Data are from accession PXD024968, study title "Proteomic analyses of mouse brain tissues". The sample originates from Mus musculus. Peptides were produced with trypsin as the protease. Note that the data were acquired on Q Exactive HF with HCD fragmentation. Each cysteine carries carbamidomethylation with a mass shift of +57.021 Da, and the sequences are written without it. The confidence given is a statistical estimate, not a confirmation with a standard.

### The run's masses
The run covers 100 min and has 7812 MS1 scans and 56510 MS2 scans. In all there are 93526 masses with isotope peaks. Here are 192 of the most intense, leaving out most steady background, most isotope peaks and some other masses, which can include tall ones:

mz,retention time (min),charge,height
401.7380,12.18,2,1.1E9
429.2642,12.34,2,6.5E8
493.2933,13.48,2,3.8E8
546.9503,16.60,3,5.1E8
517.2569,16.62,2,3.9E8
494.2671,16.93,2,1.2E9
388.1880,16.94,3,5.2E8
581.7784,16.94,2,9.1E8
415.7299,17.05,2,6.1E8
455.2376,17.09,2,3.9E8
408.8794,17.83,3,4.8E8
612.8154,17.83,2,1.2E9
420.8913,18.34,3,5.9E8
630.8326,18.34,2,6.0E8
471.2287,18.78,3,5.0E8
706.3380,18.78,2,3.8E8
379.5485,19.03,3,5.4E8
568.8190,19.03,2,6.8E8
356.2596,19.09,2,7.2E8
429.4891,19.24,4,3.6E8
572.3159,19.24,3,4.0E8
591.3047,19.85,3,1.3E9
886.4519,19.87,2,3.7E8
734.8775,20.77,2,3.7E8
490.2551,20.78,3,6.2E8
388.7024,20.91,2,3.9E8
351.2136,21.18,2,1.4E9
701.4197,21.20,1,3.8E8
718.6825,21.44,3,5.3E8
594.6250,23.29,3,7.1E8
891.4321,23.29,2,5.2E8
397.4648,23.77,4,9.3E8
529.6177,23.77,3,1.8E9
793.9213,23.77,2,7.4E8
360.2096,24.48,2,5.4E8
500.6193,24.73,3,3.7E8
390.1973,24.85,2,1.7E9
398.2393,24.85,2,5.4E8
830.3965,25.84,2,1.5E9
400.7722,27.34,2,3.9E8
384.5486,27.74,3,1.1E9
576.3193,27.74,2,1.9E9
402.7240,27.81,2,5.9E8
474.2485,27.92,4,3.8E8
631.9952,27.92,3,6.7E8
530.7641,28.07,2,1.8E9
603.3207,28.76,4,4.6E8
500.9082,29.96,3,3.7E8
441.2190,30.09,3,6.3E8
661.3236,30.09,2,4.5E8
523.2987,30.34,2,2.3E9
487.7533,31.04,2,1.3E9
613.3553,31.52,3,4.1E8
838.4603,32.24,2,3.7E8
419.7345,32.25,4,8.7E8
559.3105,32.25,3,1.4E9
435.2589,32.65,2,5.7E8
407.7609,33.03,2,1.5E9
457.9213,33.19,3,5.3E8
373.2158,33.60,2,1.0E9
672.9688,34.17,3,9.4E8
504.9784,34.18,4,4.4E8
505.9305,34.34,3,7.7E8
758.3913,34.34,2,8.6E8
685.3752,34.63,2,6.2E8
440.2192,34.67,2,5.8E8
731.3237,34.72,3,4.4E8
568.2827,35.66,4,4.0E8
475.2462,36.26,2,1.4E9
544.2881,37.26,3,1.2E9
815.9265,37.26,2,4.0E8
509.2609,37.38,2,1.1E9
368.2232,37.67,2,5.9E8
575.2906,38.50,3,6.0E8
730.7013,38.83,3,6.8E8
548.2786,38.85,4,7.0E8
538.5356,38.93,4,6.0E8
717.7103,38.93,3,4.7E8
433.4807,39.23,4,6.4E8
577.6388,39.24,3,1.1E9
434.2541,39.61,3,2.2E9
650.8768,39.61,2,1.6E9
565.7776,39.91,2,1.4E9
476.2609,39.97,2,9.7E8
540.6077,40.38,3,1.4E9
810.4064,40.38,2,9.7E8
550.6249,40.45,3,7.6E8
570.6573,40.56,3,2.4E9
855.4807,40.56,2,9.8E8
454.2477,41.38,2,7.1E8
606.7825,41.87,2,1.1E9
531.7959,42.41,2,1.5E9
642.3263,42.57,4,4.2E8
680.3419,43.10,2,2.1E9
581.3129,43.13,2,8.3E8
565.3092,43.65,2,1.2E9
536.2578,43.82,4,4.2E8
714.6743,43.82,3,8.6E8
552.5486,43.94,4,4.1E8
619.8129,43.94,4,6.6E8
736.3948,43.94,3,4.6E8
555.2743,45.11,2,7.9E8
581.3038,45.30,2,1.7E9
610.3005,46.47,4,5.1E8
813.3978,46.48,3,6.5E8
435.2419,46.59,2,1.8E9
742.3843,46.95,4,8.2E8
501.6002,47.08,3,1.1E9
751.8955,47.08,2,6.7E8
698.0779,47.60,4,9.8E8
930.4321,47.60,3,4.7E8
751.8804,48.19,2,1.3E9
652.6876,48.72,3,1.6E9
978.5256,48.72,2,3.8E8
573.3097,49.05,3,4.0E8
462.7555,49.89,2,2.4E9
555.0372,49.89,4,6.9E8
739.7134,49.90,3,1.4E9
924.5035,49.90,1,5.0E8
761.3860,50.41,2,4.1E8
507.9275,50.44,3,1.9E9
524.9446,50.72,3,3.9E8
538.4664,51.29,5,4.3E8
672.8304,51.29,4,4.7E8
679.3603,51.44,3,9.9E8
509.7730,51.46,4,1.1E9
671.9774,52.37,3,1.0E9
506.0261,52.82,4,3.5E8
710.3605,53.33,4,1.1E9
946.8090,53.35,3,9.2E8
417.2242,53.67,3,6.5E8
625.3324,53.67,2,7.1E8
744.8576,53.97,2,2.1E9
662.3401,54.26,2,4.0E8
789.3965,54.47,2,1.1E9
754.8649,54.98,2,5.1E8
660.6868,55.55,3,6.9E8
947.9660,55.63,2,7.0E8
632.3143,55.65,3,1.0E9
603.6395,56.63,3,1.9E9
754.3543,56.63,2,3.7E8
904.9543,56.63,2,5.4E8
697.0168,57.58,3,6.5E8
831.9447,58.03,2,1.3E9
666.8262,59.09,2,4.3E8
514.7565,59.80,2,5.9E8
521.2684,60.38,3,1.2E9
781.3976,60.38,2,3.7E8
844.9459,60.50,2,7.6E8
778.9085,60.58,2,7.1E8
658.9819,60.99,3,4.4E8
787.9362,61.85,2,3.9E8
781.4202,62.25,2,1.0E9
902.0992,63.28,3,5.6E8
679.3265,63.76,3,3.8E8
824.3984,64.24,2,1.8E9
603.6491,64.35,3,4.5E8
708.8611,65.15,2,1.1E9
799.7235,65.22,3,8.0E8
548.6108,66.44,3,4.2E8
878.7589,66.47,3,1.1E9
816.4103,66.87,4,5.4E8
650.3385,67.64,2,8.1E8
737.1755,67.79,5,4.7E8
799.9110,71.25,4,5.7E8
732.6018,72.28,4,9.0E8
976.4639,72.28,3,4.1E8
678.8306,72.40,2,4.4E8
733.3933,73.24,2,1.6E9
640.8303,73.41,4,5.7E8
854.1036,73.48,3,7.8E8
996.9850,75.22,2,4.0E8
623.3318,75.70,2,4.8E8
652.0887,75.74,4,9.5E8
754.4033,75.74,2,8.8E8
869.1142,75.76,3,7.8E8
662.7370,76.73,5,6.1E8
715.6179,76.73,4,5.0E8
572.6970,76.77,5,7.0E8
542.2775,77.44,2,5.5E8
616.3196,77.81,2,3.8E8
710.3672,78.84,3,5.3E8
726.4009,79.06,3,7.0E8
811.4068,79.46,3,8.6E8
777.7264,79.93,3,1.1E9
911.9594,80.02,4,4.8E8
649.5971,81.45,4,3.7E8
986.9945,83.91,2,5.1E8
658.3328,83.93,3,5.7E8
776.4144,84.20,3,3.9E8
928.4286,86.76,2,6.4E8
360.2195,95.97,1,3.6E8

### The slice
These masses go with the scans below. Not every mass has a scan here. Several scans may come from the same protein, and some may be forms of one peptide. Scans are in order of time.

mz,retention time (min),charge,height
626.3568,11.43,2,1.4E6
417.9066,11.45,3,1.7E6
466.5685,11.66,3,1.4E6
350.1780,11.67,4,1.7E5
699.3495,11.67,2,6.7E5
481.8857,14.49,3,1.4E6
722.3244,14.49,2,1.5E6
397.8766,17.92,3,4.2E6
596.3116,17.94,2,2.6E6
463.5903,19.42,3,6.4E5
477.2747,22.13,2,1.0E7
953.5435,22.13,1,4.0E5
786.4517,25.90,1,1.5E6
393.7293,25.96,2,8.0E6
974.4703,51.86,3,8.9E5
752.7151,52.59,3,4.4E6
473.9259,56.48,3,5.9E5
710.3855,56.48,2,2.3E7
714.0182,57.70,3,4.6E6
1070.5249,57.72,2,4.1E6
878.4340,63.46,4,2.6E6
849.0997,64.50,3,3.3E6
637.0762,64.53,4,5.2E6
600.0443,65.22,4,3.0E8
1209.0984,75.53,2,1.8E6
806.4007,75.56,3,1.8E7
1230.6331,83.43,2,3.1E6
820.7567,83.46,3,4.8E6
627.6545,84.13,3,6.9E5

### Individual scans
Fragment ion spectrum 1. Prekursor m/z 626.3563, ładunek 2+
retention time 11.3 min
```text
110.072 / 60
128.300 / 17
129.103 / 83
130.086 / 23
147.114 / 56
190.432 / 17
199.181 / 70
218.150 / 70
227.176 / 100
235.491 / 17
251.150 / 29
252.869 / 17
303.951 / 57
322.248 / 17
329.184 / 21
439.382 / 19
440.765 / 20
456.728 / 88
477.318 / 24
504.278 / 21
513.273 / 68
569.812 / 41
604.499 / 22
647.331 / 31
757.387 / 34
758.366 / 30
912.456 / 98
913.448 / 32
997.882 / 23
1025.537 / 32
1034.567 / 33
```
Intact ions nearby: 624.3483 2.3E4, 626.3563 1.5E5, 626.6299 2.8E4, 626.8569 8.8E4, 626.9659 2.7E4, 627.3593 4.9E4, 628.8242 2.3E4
Match: ILIHQKGDEAK
Conf.: secure
Ion assignments: 110.072 (immonium H) | 129.103 (y1-H2O) | 130.086 (y1-NH3) | 147.114 (y1) | 199.181 (a2) | 218.150 (y2) | 227.176 (b2) | 251.150 (int. IH) | 322.248 (b3-H2O) | 329.184 (y3-H2O) | 456.728 (y8 2+) | 477.318 (b4) | 513.273 (y9 2+) | 569.812 (y10 2+) | 647.331 (y6) | 757.387 (y7-H2O) | 758.366 (y7-NH3) | 912.456 (y8) | 1025.537 (y9) | 1034.567 (b9)

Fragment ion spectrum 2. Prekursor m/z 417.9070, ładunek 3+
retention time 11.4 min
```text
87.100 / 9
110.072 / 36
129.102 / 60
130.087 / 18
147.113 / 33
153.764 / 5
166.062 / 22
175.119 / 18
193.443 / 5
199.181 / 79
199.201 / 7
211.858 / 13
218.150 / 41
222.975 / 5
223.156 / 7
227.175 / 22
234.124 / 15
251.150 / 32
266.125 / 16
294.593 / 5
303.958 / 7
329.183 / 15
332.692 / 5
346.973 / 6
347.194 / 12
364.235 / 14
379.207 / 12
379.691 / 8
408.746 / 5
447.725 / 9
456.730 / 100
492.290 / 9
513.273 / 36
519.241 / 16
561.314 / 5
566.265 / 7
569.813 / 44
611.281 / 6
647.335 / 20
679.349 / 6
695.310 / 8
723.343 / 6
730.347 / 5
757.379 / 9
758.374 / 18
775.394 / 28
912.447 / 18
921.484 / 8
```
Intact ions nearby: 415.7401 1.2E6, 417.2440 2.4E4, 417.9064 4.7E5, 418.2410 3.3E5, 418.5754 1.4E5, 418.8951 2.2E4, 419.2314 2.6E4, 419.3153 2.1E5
Same neutral mass as scan 1, at another charge and at about the same time. Recurring here: that scan's b2, y1, y2, y6, y8, y8 2+, y9 2+ and y10 2+.
Match: ILIHQKGDEAK
Conf.: secure
Ion assignments: 110.072 (immonium H) | 129.102 (y1-H2O) | 130.087 (y1-NH3) | 147.113 (y1) | 199.181 (a2) | 218.150 (y2) | 223.156 (int. IH-CO) | 227.175 (b2) | 251.150 (int. IH) | 266.125 (int. HQ) | 329.183 (y3-H2O) | 347.194 (y3) | 364.235 (int. LIH) | 379.207 (int. IHQ) | 379.691 (y7-NH3 2+) | 447.725 (y8-H2O 2+) | 456.730 (y8 2+) | 492.290 (int. LIHQ) | 513.273 (y9 2+) | 519.241 (y5) | 569.813 (y10 2+) | 647.335 (y6) | 757.379 (y7-H2O) | 758.374 (y7-NH3) | 775.394 (y7) | 912.447 (y8)

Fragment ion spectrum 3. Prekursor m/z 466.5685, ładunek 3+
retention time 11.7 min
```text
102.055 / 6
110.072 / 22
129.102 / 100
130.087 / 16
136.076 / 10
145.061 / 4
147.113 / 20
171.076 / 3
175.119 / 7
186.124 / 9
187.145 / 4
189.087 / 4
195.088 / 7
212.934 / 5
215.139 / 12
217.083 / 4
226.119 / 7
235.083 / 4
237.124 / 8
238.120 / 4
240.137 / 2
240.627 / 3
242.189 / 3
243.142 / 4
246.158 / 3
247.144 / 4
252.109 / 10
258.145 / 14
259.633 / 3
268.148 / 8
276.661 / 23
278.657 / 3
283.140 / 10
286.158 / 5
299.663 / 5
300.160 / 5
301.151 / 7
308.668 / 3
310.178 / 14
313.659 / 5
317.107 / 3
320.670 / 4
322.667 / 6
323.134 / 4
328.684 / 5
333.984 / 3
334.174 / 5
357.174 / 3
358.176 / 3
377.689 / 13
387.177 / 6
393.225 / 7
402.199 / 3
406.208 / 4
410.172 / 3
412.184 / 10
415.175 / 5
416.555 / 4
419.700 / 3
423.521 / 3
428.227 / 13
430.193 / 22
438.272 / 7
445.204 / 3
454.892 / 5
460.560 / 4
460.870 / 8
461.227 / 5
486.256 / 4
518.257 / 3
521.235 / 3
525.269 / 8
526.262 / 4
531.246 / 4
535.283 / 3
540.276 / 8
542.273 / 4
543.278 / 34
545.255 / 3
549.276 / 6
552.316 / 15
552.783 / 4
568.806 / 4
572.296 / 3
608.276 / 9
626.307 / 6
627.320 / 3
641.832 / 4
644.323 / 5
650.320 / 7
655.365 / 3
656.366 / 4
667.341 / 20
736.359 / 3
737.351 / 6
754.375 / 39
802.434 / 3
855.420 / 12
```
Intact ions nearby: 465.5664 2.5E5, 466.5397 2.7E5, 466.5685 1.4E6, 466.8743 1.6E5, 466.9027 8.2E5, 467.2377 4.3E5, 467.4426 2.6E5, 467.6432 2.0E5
Match: DGKELTSDNKYK
Conf.: secure
Ion assignments: 102.055 (immonium E) | 129.102 (y1-H2O) | 130.087 (y1-NH3) | 136.076 (immonium Y) | 145.061 (a2) | 147.113 (y1) | 171.076 (int. TS-H2O) | 186.124 (int. GK) | 187.145 (int. LT-CO) | 189.087 (int. TS) | 215.139 (int. LT) | 240.137 (int. KE-H2O) | 258.145 (int. KE) | 268.148 (y4-NH3 2+) | 276.661 (y4 2+) | 283.140 (b3-H2O) | 301.151 (b3) | 310.178 (y2) | 313.659 (b6-H2O 2+) | 317.107 (int. SDN) | 322.667 (b6 2+) | 334.174 (y5 2+) | 357.174 (b7-H2O 2+) | 377.689 (y6 2+) | 402.199 (a4) | 406.208 (int. NKY) | 412.184 (b4-H2O) | 419.700 (y7-NH3 2+) | 428.227 (y11 3+) | 430.193 (b4) | 438.272 (y3) | 445.204 (int. SDNK) | 460.560 (prec-H2O 3+) | 521.235 (int. DNKY) | 525.269 (b5-H2O) | 535.283 (y4-NH3) | 540.276 (y9-H2O 2+) | 543.278 (b5) | 549.276 (y9 2+) | 552.316 (y4) | 641.832 (y11 2+) | 644.323 (b6) | 650.320 (y5-NH3) | 667.341 (y5) | 736.359 (y6-H2O) | 737.351 (y6-NH3) | 754.375 (y6) | 855.420 (y7)

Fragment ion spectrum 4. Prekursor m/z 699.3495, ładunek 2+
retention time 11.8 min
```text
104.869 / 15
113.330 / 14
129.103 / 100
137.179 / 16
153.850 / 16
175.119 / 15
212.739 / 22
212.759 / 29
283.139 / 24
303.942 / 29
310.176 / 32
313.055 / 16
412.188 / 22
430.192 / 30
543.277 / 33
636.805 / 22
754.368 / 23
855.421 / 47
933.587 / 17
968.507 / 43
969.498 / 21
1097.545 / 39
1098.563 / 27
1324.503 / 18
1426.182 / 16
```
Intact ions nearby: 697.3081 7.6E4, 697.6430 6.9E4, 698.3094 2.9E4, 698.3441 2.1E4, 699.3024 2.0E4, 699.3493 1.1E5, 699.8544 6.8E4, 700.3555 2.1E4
Same neutral mass as scan 3, in a different charge state and at about the same time. The peaks in common include scan 3's b4, b5, y2, y6 and y7.
Match: DGKELTSDNKYK
Conf.: probable
Ion assignments: 129.103 (y1-H2O) | 283.139 (b3-H2O) | 310.176 (y2) | 430.192 (b4) | 543.277 (b5) | 754.368 (y6) | 855.421 (y7) | 968.507 (y8) | 1097.545 (y9)

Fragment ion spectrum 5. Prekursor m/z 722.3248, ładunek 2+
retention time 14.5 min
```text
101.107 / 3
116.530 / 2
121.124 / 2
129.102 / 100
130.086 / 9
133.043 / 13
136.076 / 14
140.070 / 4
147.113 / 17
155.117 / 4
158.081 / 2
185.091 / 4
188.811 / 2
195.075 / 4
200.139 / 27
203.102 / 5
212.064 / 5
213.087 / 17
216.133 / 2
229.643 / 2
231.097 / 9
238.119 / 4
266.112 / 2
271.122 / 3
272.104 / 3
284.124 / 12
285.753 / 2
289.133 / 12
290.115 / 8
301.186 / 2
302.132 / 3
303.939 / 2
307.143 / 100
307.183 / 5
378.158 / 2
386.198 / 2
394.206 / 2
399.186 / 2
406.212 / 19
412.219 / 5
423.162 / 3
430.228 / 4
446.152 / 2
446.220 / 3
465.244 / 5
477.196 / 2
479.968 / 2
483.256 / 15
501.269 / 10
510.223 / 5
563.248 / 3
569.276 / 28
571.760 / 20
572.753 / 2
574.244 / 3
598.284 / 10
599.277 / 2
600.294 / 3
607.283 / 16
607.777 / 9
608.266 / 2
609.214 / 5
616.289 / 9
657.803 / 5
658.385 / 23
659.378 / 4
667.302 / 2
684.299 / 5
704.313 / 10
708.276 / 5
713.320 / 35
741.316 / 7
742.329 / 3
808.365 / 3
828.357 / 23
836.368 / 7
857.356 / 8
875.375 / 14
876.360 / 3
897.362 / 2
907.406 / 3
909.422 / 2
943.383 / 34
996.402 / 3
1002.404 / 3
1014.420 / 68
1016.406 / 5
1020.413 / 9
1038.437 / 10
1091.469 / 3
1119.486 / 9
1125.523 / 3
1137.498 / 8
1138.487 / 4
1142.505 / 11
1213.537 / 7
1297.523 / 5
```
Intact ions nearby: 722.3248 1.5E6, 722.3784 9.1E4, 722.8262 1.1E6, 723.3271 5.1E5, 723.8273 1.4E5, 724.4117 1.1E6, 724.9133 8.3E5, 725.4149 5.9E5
Match: ETAKADSGDYVCK
Conf.: secure
Ion assignments: 101.107 (immonium K) | 129.102 (y1-H2O) | 130.086 (y1-NH3) | 133.043 (immonium C(cam)) | 136.076 (immonium Y) | 147.113 (y1) | 200.139 (int. AK) | 203.102 (a2) | 213.087 (b2-H2O) | 231.097 (b2) | 284.124 (b3-H2O) | 289.133 (y2-H2O) | 290.115 (y2-NH3) | 301.186 (int. TAK) | 302.132 (b3) | 307.143 (y2) | 406.212 (y3) | 412.219 (b4-H2O) | 430.228 (b4) | 483.256 (b5-H2O) | 501.269 (b5) | 563.248 (y10-NH3 2+) | 569.276 (y4) | 571.760 (y10 2+) | 598.284 (b6-H2O) | 599.277 (b6-NH3) | 607.283 (y11 2+) | 616.289 (b6) | 657.803 (y12 2+) | 684.299 (y5) | 713.320 (prec-H2O 2+) | 741.316 (y6) | 742.329 (b8-H2O) | 828.357 (y7) | 857.356 (b9-H2O) | 875.375 (b9) | 943.383 (y8) | 996.402 (y9-H2O) | 1014.420 (y9) | 1020.413 (b10-H2O) | 1038.437 (b10) | 1119.486 (b11-H2O) | 1137.498 (b11) | 1142.505 (y10) | 1213.537 (y11) | 1297.523 (b12)

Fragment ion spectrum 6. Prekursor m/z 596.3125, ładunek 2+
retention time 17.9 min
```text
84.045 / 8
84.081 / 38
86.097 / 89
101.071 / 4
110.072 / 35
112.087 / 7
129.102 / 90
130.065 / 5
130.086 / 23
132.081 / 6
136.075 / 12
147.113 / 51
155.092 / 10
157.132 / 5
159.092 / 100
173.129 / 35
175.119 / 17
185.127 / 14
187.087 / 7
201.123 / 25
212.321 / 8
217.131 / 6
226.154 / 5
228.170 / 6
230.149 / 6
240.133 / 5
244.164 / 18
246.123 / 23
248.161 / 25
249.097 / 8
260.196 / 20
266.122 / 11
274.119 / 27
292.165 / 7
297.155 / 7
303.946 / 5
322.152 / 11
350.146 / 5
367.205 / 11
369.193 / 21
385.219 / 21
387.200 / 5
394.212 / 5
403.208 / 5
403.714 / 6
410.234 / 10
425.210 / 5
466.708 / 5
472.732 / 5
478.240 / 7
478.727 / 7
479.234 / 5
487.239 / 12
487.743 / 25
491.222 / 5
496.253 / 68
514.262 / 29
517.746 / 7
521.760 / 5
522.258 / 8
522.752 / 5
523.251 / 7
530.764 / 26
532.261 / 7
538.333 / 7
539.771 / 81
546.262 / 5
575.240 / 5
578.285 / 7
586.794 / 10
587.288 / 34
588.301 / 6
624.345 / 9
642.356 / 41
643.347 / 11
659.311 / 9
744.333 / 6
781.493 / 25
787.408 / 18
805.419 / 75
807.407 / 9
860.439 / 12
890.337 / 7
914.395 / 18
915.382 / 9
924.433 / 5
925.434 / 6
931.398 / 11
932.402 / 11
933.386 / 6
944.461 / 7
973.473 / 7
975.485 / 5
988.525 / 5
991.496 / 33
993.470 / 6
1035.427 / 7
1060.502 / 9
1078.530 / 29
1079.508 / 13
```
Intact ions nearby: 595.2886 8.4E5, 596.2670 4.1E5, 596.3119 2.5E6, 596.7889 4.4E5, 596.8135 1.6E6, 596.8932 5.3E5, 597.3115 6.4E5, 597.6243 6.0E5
Match: ISWYKEHTK
Conf.: secure
Ion assignments: 84.045 (immonium E-H2O) | 84.081 (immonium K-NH3) | 86.097 (immonium L/I) | 110.072 (immonium H) | 129.102 (y1-H2O) | 130.086 (y1-NH3) | 136.075 (immonium Y) | 147.113 (y1) | 159.092 (immonium W) | 173.129 (a2) | 201.123 (b2) | 230.149 (y2-H2O) | 246.123 (int. SW-CO) | 248.161 (y2) | 274.119 (int. SW) | 292.165 (int. YK) | 367.205 (y3-H2O) | 369.193 (b3-H2O) | 385.219 (y3) | 387.200 (b3) | 394.212 (y6-H2O 2+) | 403.208 (y6 2+) | 403.714 (y6 2+ isotope) | 472.732 (b7 2+) | 487.743 (y7-NH3 2+) | 496.253 (y7 2+) | 514.262 (y4) | 530.764 (y8-H2O 2+) | 532.261 (b4-H2O) | 539.771 (y8 2+) | 624.345 (y5-H2O) | 642.356 (y5) | 787.408 (y6-H2O) | 805.419 (y6) | 807.407 (b6) | 944.461 (b7) | 991.496 (y7) | 1078.530 (y8)

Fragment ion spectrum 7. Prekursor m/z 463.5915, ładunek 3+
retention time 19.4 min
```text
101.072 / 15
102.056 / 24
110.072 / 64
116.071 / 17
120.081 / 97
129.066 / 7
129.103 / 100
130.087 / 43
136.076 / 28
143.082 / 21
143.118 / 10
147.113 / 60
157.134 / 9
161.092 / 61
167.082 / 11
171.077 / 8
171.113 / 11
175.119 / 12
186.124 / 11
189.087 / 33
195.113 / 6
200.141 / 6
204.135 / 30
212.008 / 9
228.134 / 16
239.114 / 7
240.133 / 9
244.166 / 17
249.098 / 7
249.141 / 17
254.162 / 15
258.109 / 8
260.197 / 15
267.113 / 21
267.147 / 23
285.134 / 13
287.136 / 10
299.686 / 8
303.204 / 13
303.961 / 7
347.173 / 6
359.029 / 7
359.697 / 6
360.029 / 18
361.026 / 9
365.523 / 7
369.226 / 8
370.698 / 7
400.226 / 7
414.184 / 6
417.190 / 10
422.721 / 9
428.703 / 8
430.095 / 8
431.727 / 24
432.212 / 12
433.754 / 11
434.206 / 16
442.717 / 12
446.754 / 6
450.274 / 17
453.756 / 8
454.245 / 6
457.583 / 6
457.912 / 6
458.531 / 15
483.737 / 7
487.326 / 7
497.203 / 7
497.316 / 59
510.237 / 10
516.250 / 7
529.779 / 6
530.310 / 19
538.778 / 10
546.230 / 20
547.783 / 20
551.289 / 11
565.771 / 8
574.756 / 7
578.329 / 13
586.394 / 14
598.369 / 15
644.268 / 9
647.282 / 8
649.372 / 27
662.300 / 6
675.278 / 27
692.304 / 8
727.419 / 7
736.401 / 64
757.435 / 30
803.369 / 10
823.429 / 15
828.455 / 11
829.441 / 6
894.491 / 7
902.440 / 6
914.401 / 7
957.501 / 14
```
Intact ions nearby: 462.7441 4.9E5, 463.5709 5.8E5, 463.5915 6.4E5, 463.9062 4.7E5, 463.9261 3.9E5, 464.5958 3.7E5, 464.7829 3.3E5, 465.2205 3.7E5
Match: RMEEEKVQVIK
Conf.: secure
Ion assignments: 101.072 (immonium Q) | 102.056 (immonium E) | 129.103 (y1-H2O) | 130.087 (y1-NH3) | 147.113 (y1) | 244.166 (y4 2+) | 260.197 (y2) | 417.190 (b3) | 442.717 (b7-H2O 2+) | 457.583 (prec-H2O 3+) | 457.912 (prec-NH3 3+) | 487.326 (y4) | 546.230 (b4) | 586.394 (y5) | 647.282 (a5) | 675.278 (b5) | 803.369 (b6) | 902.440 (b7)
Apparently also in the isolation window: TSSAQFVGK/2 at m/z 462.74, with 189.087 (b2) | 204.135 (y2) | 303.204 (y3) | 450.274 (y4) | 578.329 (y5) | 649.372 (y6) | 736.401 (y7) | 823.429 (y8)

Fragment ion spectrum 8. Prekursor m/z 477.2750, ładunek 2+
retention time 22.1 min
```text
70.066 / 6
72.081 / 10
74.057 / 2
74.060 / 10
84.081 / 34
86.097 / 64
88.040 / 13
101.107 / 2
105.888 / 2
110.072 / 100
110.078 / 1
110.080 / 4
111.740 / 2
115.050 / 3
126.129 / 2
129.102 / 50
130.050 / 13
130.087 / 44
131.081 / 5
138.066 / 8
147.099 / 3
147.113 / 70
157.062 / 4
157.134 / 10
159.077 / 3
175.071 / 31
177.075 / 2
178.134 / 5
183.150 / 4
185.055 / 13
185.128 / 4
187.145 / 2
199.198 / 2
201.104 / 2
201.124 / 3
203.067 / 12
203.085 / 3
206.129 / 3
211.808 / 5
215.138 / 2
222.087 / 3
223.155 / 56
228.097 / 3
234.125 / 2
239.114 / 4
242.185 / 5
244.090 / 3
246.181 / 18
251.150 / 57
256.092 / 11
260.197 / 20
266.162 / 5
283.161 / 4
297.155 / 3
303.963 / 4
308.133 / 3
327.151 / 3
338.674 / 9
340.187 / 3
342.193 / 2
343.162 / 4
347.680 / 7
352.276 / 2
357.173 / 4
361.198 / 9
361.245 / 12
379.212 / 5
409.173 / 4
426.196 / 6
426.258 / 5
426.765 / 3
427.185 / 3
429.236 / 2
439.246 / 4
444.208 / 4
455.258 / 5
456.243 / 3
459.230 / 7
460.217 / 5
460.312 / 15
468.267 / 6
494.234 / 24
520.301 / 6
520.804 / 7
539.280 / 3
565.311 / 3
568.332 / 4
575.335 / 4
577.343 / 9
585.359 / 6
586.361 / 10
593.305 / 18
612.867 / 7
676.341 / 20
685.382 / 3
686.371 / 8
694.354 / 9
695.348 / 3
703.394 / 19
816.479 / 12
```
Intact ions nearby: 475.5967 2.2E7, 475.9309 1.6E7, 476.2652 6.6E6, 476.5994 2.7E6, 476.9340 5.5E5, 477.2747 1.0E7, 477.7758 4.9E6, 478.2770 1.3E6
Match: HLQDVTLK
Conf.: secure
Ion assignments: 72.081 (immonium V) | 74.060 (immonium T) | 84.081 (immonium K-NH3) | 86.097 (immonium L/I) | 88.040 (immonium D) | 101.107 (immonium K) | 110.072 (immonium H) | 129.102 (y1-H2O) | 130.087 (y1-NH3) | 147.113 (y1) | 187.145 (int. TL-CO) | 201.124 (int. VT) | 215.138 (int. TL) | 223.155 (a2) | 242.185 (y2-H2O) | 251.150 (b2) | 260.197 (y2) | 297.155 (b5 2+) | 338.674 (b6-H2O 2+) | 343.162 (int. QDV) | 347.680 (b6 2+) | 361.198 (b3-H2O) | 361.245 (y3) | 379.212 (b3) | 429.236 (int. DVTL) | 444.208 (int. QDVT) | 456.243 (int. LQDV) | 460.312 (y4) | 468.267 (prec-H2O 2+) | 494.234 (b4) | 565.311 (a5) | 575.335 (y5) | 593.305 (b5) | 676.341 (b6-H2O) | 685.382 (y6-H2O) | 686.371 (y6-NH3) | 694.354 (b6) | 703.394 (y6) | 816.479 (y7)

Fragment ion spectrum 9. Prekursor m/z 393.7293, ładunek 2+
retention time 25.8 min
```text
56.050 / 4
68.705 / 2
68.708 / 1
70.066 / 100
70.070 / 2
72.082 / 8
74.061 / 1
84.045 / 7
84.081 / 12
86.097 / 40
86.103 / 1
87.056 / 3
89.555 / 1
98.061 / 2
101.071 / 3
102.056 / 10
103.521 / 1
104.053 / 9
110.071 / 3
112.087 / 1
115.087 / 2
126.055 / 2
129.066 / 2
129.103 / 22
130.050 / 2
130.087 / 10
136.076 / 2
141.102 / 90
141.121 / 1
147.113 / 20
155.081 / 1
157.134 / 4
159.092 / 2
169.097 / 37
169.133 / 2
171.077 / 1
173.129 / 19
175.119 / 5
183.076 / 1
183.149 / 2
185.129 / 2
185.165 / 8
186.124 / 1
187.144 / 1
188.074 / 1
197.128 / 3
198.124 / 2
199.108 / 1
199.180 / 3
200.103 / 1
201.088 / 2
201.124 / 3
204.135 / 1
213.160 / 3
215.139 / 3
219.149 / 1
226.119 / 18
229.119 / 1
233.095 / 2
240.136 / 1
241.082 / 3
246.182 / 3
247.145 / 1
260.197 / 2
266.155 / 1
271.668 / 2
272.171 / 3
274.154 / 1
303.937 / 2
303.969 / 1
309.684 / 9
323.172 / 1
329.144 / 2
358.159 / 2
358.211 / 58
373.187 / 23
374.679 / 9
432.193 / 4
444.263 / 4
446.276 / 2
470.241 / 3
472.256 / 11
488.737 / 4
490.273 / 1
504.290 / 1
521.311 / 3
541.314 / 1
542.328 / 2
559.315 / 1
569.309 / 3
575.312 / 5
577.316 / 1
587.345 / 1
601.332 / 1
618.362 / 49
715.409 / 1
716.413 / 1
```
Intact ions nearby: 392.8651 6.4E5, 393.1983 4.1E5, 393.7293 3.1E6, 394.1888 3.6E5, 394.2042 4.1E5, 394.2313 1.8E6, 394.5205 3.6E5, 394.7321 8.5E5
Match: APPQFVK
Conf.: probable
Ion assignments: 70.066 (immonium P) | 72.082 (immonium V) | 84.045 (immonium Q-NH3) | 84.081 (immonium K-NH3) | 101.071 (immonium Q) | 129.103 (y1-H2O) | 130.087 (y1-NH3) | 141.102 (a2) | 147.113 (y1) | 169.097 (b2) | 198.124 (int. PQ-CO) | 219.149 (int. FV-CO) | 226.119 (int. PQ) | 246.182 (y2) | 247.145 (int. FV) | 309.684 (y5 2+) | 323.172 (int. PPQ) | 358.211 (y6 2+) | 373.187 (int. PQF) | 470.241 (int. PPQF) | 472.256 (int. PQFV) | 521.311 (y4) | 569.309 (int. PPQFV) | 601.332 (y5-NH3) | 618.362 (y5) | 715.409 (y6)

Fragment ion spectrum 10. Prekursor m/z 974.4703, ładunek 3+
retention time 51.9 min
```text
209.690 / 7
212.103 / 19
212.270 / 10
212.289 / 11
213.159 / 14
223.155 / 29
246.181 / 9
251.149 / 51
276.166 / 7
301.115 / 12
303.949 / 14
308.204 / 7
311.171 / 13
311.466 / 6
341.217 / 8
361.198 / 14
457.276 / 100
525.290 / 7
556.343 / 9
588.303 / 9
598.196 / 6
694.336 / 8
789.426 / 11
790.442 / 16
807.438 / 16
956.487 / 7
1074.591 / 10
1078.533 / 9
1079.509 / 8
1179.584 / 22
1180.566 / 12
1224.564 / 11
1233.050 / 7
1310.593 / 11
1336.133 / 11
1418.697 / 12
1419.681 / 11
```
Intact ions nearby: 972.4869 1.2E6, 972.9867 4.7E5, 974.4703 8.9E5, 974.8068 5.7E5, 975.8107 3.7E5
Match: HLQDVTLKEGQTCTMTCQFSVPNVK
Conf.: probable
Ion assignments: 212.103 (int. PN) | 223.155 (a2) | 246.181 (y2) | 251.149 (b2) | 311.171 (int. VPN) | 361.198 (b3-H2O) | 457.276 (y4) | 556.343 (y5) | 789.426 (b7-H2O) | 790.442 (y7) | 807.438 (b7) | 1078.533 (y9) | 1179.584 (y10) | 1224.564 (b21-NH3 2+) | 1233.050 (b21 2+) | 1336.133 (y23 2+)

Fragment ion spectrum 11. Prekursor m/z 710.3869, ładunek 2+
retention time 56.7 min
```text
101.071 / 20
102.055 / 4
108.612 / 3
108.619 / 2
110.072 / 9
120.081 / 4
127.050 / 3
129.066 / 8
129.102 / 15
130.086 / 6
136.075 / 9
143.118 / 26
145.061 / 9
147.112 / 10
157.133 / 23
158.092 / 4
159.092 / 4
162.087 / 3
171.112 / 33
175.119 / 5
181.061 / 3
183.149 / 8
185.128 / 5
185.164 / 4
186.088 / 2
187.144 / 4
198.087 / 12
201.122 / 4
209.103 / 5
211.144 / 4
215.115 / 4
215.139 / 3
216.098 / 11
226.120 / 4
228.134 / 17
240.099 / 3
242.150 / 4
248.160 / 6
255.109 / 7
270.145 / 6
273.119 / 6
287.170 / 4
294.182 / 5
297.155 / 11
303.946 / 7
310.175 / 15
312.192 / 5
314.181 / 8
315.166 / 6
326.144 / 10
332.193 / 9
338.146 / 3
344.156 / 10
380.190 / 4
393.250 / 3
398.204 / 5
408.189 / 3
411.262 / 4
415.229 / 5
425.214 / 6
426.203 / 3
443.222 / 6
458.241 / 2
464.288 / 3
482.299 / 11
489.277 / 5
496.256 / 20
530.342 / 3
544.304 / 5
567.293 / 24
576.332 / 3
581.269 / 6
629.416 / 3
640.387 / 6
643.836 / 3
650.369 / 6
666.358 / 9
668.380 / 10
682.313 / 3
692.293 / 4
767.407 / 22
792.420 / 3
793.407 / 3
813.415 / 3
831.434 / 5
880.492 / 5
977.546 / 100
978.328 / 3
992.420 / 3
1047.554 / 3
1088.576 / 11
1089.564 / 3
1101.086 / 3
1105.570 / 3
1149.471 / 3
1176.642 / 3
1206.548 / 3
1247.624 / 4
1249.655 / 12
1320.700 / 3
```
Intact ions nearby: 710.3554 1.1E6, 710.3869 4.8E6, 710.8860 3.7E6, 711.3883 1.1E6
Match: VAGSQPITVAWYK
Conf.: secure
Ion assignments: 101.071 (immonium Q) | 127.050 (int. GS-H2O) | 129.066 (int. AG) | 129.102 (y1-H2O) | 130.086 (y1-NH3) | 136.075 (immonium Y) | 143.118 (a2) | 145.061 (int. GS) | 147.112 (y1) | 159.092 (immonium W) | 171.112 (b2) | 183.149 (int. PI-CO) | 187.144 (int. IT-CO) | 198.087 (int. SQ-H2O) | 201.122 (int. TV) | 211.144 (int. PI) | 215.139 (int. IT) | 216.098 (int. SQ) | 226.120 (int. QP) | 228.134 (b3) | 255.109 (int. GSQ-H2O) | 273.119 (int. GSQ) | 287.170 (a4) | 294.182 (int. PIT-H2O) | 297.155 (b4-H2O) | 310.175 (y2) | 312.192 (int. PIT) | 315.166 (b4) | 344.156 (int. AGSQ) | 411.262 (int. PITV) | 415.229 (a5) | 425.214 (b5-H2O) | 426.203 (b5-NH3) | 443.222 (b5) | 458.241 (int. TVAW) | 482.299 (int. PITVA) | 489.277 (y8 2+) | 496.256 (y3) | 544.304 (y9-H2O 2+) | 567.293 (y4) | 666.358 (y5) | 668.380 (int. PITVAW) | 767.407 (y6) | 880.492 (y7) | 977.546 (y8) | 1088.576 (y9-NH3) | 1249.655 (y11) | 1320.700 (y12)

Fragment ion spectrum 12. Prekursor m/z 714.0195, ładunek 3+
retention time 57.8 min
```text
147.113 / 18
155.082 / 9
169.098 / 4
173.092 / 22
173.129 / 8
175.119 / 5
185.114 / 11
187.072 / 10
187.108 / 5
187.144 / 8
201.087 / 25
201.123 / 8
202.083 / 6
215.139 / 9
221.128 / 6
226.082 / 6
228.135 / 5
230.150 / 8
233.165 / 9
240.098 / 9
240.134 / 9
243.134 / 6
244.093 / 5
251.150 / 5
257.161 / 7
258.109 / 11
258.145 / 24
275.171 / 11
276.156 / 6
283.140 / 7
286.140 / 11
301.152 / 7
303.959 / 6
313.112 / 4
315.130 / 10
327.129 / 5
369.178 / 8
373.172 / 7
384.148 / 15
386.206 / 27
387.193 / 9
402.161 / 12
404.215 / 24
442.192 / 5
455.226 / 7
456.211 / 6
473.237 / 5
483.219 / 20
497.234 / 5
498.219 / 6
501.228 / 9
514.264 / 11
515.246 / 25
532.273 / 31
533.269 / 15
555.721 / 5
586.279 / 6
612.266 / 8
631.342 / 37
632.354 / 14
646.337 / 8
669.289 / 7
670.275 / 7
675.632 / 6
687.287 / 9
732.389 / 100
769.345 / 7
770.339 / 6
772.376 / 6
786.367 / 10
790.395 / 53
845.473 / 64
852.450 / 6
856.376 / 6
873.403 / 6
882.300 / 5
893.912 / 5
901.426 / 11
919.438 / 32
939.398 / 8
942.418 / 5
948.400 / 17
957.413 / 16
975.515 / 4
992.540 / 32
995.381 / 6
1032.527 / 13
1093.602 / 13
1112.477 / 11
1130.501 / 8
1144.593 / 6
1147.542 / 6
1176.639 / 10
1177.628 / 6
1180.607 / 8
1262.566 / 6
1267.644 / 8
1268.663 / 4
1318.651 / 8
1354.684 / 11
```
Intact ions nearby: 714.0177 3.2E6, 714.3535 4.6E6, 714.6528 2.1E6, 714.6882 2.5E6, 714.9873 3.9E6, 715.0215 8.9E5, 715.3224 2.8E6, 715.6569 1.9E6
Match: AENSVGEVSSSTFLTVQEQK
Conf.: secure
Ion assignments: 147.113 (y1) | 169.098 (int. SV-H2O) | 173.092 (a2) | 173.129 (int. TV-CO) | 187.072 (int. GE) | 187.108 (int. SV) | 187.144 (int. LT-CO) | 201.087 (b2) | 201.123 (int. TV) | 202.083 (int. NS) | 215.139 (int. LT) | 226.082 (int. EN-H2O) | 228.135 (int. VQ) | 240.098 (int. QE-H2O) | 244.093 (int. EN) | 257.161 (y2-H2O) | 258.109 (int. QE) | 258.145 (y2-NH3) | 275.171 (y2) | 283.140 (int. NSV-H2O) | 286.140 (int. VGE) | 301.152 (int. NSV) | 315.130 (b3) | 373.172 (int. SVGE) | 384.148 (b4-H2O) | 386.206 (y3-H2O) | 387.193 (y3-NH3) | 402.161 (b4) | 404.215 (y3) | 473.237 (a5) | 483.219 (b5-H2O) | 501.228 (b5) | 514.264 (y4-H2O) | 515.246 (y4-NH3) | 532.273 (y4) | 631.342 (y5) | 669.289 (b7-H2O) | 670.275 (b7-NH3) | 687.287 (b7) | 732.389 (y6) | 769.345 (b8-NH3) | 786.367 (b8) | 845.473 (y7) | 856.376 (b9-NH3) | 873.403 (b9) | 942.418 (b10-H2O) | 975.515 (y8-NH3) | 992.540 (y8) | 1130.501 (b12-H2O) | 1180.607 (y10) | 1267.644 (y11) | 1354.684 (y12)

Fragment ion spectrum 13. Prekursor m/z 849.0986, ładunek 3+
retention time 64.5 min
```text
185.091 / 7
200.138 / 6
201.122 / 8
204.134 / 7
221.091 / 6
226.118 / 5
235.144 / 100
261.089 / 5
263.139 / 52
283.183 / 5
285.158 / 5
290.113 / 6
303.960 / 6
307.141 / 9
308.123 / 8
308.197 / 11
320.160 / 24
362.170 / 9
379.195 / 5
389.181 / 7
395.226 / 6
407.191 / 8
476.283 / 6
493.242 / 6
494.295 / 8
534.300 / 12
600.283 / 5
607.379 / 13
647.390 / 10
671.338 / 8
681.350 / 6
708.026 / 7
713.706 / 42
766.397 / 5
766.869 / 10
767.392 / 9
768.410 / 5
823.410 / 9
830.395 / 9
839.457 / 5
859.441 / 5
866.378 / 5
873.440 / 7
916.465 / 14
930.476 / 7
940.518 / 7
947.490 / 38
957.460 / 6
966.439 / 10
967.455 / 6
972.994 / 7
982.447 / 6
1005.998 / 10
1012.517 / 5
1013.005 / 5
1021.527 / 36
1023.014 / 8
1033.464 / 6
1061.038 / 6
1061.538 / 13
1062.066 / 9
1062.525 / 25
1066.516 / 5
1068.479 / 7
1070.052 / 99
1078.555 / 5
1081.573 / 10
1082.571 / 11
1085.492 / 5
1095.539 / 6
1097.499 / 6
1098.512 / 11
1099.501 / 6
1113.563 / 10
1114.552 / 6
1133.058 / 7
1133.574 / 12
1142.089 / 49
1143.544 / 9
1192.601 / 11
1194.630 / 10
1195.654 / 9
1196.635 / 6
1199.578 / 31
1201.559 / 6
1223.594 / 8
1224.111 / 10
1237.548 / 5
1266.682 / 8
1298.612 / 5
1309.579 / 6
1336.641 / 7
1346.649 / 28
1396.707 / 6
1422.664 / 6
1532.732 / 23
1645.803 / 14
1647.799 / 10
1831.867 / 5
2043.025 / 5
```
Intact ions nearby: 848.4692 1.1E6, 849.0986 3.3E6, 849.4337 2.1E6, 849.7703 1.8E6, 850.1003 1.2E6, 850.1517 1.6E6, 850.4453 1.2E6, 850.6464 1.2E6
Match: VYGSPPISVLWFHDGNEISSGRK
Conf.: secure
Ion assignments: 185.091 (int. SP) | 201.122 (int. IS) | 221.091 (int. YG) | 235.144 (a2) | 263.139 (b2) | 290.113 (int. YGS-H2O) | 308.123 (int. YGS) | 308.197 (int. PPI) | 320.160 (b3) | 389.181 (b4-H2O) | 395.226 (int. SPPI) | 407.191 (b4) | 494.295 (int. PPISV) | 534.300 (y5) | 600.283 (y11 2+) | 607.379 (int. PPISVL) | 647.390 (y6) | 766.869 (y13 2+) | 823.410 (y14 2+) | 873.440 (y8-NH3) | 916.465 (y16 2+) | 930.476 (y9-NH3) | 947.490 (y9) | 972.994 (y17 2+) | 1012.517 (y18-H2O 2+) | 1013.005 (y18-NH3 2+) | 1021.527 (y18 2+) | 1061.038 (y19-H2O 2+) | 1061.538 (y19-NH3 2+) | 1062.525 (y10) | 1070.052 (y19 2+) | 1113.563 (y20 2+) | 1133.058 (y21-H2O 2+) | 1133.574 (y21-NH3 2+) | 1142.089 (y21 2+) | 1199.578 (y11) | 1223.594 (y22 2+) | 1346.649 (y12) | 1532.732 (y13) | 1645.803 (y14)

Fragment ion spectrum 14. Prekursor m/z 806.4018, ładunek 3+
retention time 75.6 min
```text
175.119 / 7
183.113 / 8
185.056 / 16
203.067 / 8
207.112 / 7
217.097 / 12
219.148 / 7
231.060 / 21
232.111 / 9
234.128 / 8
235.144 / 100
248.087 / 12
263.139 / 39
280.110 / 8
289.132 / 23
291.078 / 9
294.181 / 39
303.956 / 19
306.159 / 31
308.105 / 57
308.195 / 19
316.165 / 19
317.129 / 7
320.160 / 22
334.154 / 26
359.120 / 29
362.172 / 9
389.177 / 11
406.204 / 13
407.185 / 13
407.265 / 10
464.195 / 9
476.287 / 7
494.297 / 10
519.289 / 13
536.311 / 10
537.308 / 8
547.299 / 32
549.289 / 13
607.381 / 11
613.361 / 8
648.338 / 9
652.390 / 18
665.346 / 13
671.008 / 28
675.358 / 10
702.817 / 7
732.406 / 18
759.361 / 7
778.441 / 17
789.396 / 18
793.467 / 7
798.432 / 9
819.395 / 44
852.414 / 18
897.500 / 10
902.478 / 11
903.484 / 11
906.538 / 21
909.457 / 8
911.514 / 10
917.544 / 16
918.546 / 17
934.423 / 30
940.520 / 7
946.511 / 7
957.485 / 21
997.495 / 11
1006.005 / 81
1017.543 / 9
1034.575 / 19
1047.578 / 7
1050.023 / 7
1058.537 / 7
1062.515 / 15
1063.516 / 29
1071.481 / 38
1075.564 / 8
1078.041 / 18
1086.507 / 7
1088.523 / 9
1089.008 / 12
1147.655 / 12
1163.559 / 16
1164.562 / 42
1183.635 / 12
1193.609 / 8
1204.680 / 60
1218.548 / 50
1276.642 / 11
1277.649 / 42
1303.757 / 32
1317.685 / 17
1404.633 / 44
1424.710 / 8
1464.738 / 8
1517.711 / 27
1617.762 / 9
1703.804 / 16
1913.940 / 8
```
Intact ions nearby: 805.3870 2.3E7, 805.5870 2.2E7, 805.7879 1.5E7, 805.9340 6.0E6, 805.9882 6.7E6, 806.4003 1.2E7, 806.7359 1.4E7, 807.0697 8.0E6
Relative to scan 13, the neutral mass is about 128.09 Da lighter. Shared peaks include scan 13's b2 and b3. Shifted by that mass: that scan's y5 to 406.204 (y4 here), y6 to 519.289 (y5 here), y9 to 819.395 (y8 here), y10 to 934.423 (y9 here), y11 to 1071.481 (y10 here).
Match: VYGSPPISVLWFHDGNEISSGR
Conf.: secure
Ion assignments: 175.119 (y1) | 235.144 (a2) | 263.139 (b2) | 308.195 (int. PPI) | 320.160 (b3) | 389.177 (b4-H2O) | 406.204 (y4) | 494.297 (int. PPISV) | 519.289 (y5) | 607.381 (int. PPISVL) | 648.338 (y6) | 702.817 (y12 2+) | 759.361 (y13 2+) | 819.395 (y8) | 852.414 (y15 2+) | 934.423 (y9) | 957.485 (y17 2+) | 997.495 (b18-H2O 2+) | 1006.005 (y18 2+) | 1050.023 (b19 2+) | 1071.481 (y10) | 1078.041 (y20 2+) | 1218.548 (y11) | 1404.633 (y12) | 1517.711 (y13) | 1703.804 (y15) | 1913.940 (y17)

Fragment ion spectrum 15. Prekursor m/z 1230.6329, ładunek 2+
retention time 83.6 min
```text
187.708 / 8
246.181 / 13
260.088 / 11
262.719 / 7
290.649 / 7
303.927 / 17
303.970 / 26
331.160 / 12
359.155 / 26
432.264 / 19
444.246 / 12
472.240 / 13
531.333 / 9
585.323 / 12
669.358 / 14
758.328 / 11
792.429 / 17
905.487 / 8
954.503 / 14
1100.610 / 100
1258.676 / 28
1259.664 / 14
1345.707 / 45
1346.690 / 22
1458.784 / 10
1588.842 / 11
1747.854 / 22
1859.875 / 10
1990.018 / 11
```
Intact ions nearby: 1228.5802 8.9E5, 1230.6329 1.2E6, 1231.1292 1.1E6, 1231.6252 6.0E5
Match: GSDVILQCEISGTPPFEVVWVK
Conf.: secure
Ion assignments: 246.181 (y2) | 260.088 (b3) | 331.160 (a4) | 359.155 (b4) | 432.264 (y3) | 444.246 (a5) | 472.240 (b5) | 531.333 (y4) | 585.323 (b6) | 669.358 (int. PPFEVV) | 1100.610 (y9) | 1258.676 (y11) | 1345.707 (y12) | 1458.784 (y13) | 1747.854 (y15)

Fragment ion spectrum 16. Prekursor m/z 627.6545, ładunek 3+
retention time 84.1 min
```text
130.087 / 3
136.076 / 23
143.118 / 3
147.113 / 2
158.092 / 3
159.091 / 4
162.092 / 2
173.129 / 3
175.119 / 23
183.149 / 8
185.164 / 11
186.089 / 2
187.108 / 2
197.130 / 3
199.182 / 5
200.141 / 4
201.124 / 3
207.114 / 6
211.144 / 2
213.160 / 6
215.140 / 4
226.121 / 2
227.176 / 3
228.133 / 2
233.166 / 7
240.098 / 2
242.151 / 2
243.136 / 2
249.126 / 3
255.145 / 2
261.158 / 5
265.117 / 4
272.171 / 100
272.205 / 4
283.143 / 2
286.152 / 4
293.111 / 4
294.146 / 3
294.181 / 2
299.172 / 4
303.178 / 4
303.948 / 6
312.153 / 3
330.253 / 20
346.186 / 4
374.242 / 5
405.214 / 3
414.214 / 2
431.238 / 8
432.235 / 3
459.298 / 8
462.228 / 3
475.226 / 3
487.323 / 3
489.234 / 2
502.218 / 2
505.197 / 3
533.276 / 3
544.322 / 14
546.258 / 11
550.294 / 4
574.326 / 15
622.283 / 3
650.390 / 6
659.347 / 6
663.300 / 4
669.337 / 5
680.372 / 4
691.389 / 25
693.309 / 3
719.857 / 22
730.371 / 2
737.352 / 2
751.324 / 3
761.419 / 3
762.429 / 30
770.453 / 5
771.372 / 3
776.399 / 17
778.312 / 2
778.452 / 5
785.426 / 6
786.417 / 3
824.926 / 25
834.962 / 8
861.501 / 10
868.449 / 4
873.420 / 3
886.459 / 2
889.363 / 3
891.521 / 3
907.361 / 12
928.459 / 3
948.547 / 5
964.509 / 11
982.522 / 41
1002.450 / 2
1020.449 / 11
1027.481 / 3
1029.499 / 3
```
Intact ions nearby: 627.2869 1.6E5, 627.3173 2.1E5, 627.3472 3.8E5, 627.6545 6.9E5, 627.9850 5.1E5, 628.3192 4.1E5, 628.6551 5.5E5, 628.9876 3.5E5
Match: DEKEFEELVAFIQQR
Conf.: probable
Ion assignments: 158.092 (y1-NH3) | 175.119 (y1) | 286.152 (y2-NH3) | 303.178 (y2) | 405.214 (int. KEF) | 414.214 (y3-NH3) | 431.238 (y3) | 502.218 (b4) | 544.322 (y4) | 691.389 (y5) | 762.429 (y6) | 861.501 (y7) | 889.363 (b7-H2O) | 907.361 (b7) | 1002.450 (b8-H2O) | 1020.449 (b8)

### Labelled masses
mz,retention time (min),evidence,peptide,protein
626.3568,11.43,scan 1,ILIHQKGDEAK,Ttn
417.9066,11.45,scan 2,ILIHQKGDEAK,Ttn
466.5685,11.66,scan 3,DGKELTSDNKYK,Ttn
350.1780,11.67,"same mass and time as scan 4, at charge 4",DGKELTSDNKYK,Ttn
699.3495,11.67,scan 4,DGKELTSDNKYK,Ttn
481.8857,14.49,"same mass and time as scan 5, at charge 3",ETAKADSGDYVCK,Ttn
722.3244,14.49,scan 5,ETAKADSGDYVCK,Ttn
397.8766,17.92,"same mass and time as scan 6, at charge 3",ISWYKEHTK,Ttn
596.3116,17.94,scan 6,ISWYKEHTK,Ttn
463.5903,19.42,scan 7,RMEEEKVQVIK,Ttn
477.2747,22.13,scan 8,HLQDVTLK,Ttn
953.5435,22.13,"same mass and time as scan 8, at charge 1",HLQDVTLK,Ttn
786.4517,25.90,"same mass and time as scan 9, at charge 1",APPQFVK,Ttn
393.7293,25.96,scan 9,APPQFVK,Ttn
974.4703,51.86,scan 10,HLQDVTLKEGQTCTMTCQFSVPNVK,Ttn
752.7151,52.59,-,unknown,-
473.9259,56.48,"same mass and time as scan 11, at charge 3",VAGSQPITVAWYK,Ttn
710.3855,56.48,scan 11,VAGSQPITVAWYK,Ttn
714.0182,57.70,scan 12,AENSVGEVSSSTFLTVQEQK,Ttn
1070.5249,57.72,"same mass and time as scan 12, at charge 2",AENSVGEVSSSTFLTVQEQK,Ttn
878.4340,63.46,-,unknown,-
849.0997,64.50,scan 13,VYGSPPISVLWFHDGNEISSGRK,Ttn
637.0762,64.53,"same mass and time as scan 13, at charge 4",VYGSPPISVLWFHDGNEISSGRK,Ttn
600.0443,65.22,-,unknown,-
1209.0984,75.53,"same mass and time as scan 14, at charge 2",VYGSPPISVLWFHDGNEISSGR,Ttn
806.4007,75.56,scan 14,VYGSPPISVLWFHDGNEISSGR,Ttn
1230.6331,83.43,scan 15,GSDVILQCEISGTPPFEVVWVK,Ttn
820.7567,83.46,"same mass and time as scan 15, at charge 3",GSDVILQCEISGTPPFEVVWVK,Ttn
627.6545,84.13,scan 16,DEKEFEELVAFIQQR,Ttn

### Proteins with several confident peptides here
- Scans 1, 2, 3, 4, 5, 6, 7, 8, 9, 10, 11, 12, 13, 14, 15 and 16: 14 peptides of Titin (Ttn, A2ASS6). These scans cover residues 7360-7381, 7939-7947, 8378-8384, 8510-8521, 8593-8615, 8923-8942, 9161-9173, 9295-9307, 9389-9399, 9523-9537, 9638-9662 and 10081-10091 of its 35213 residues.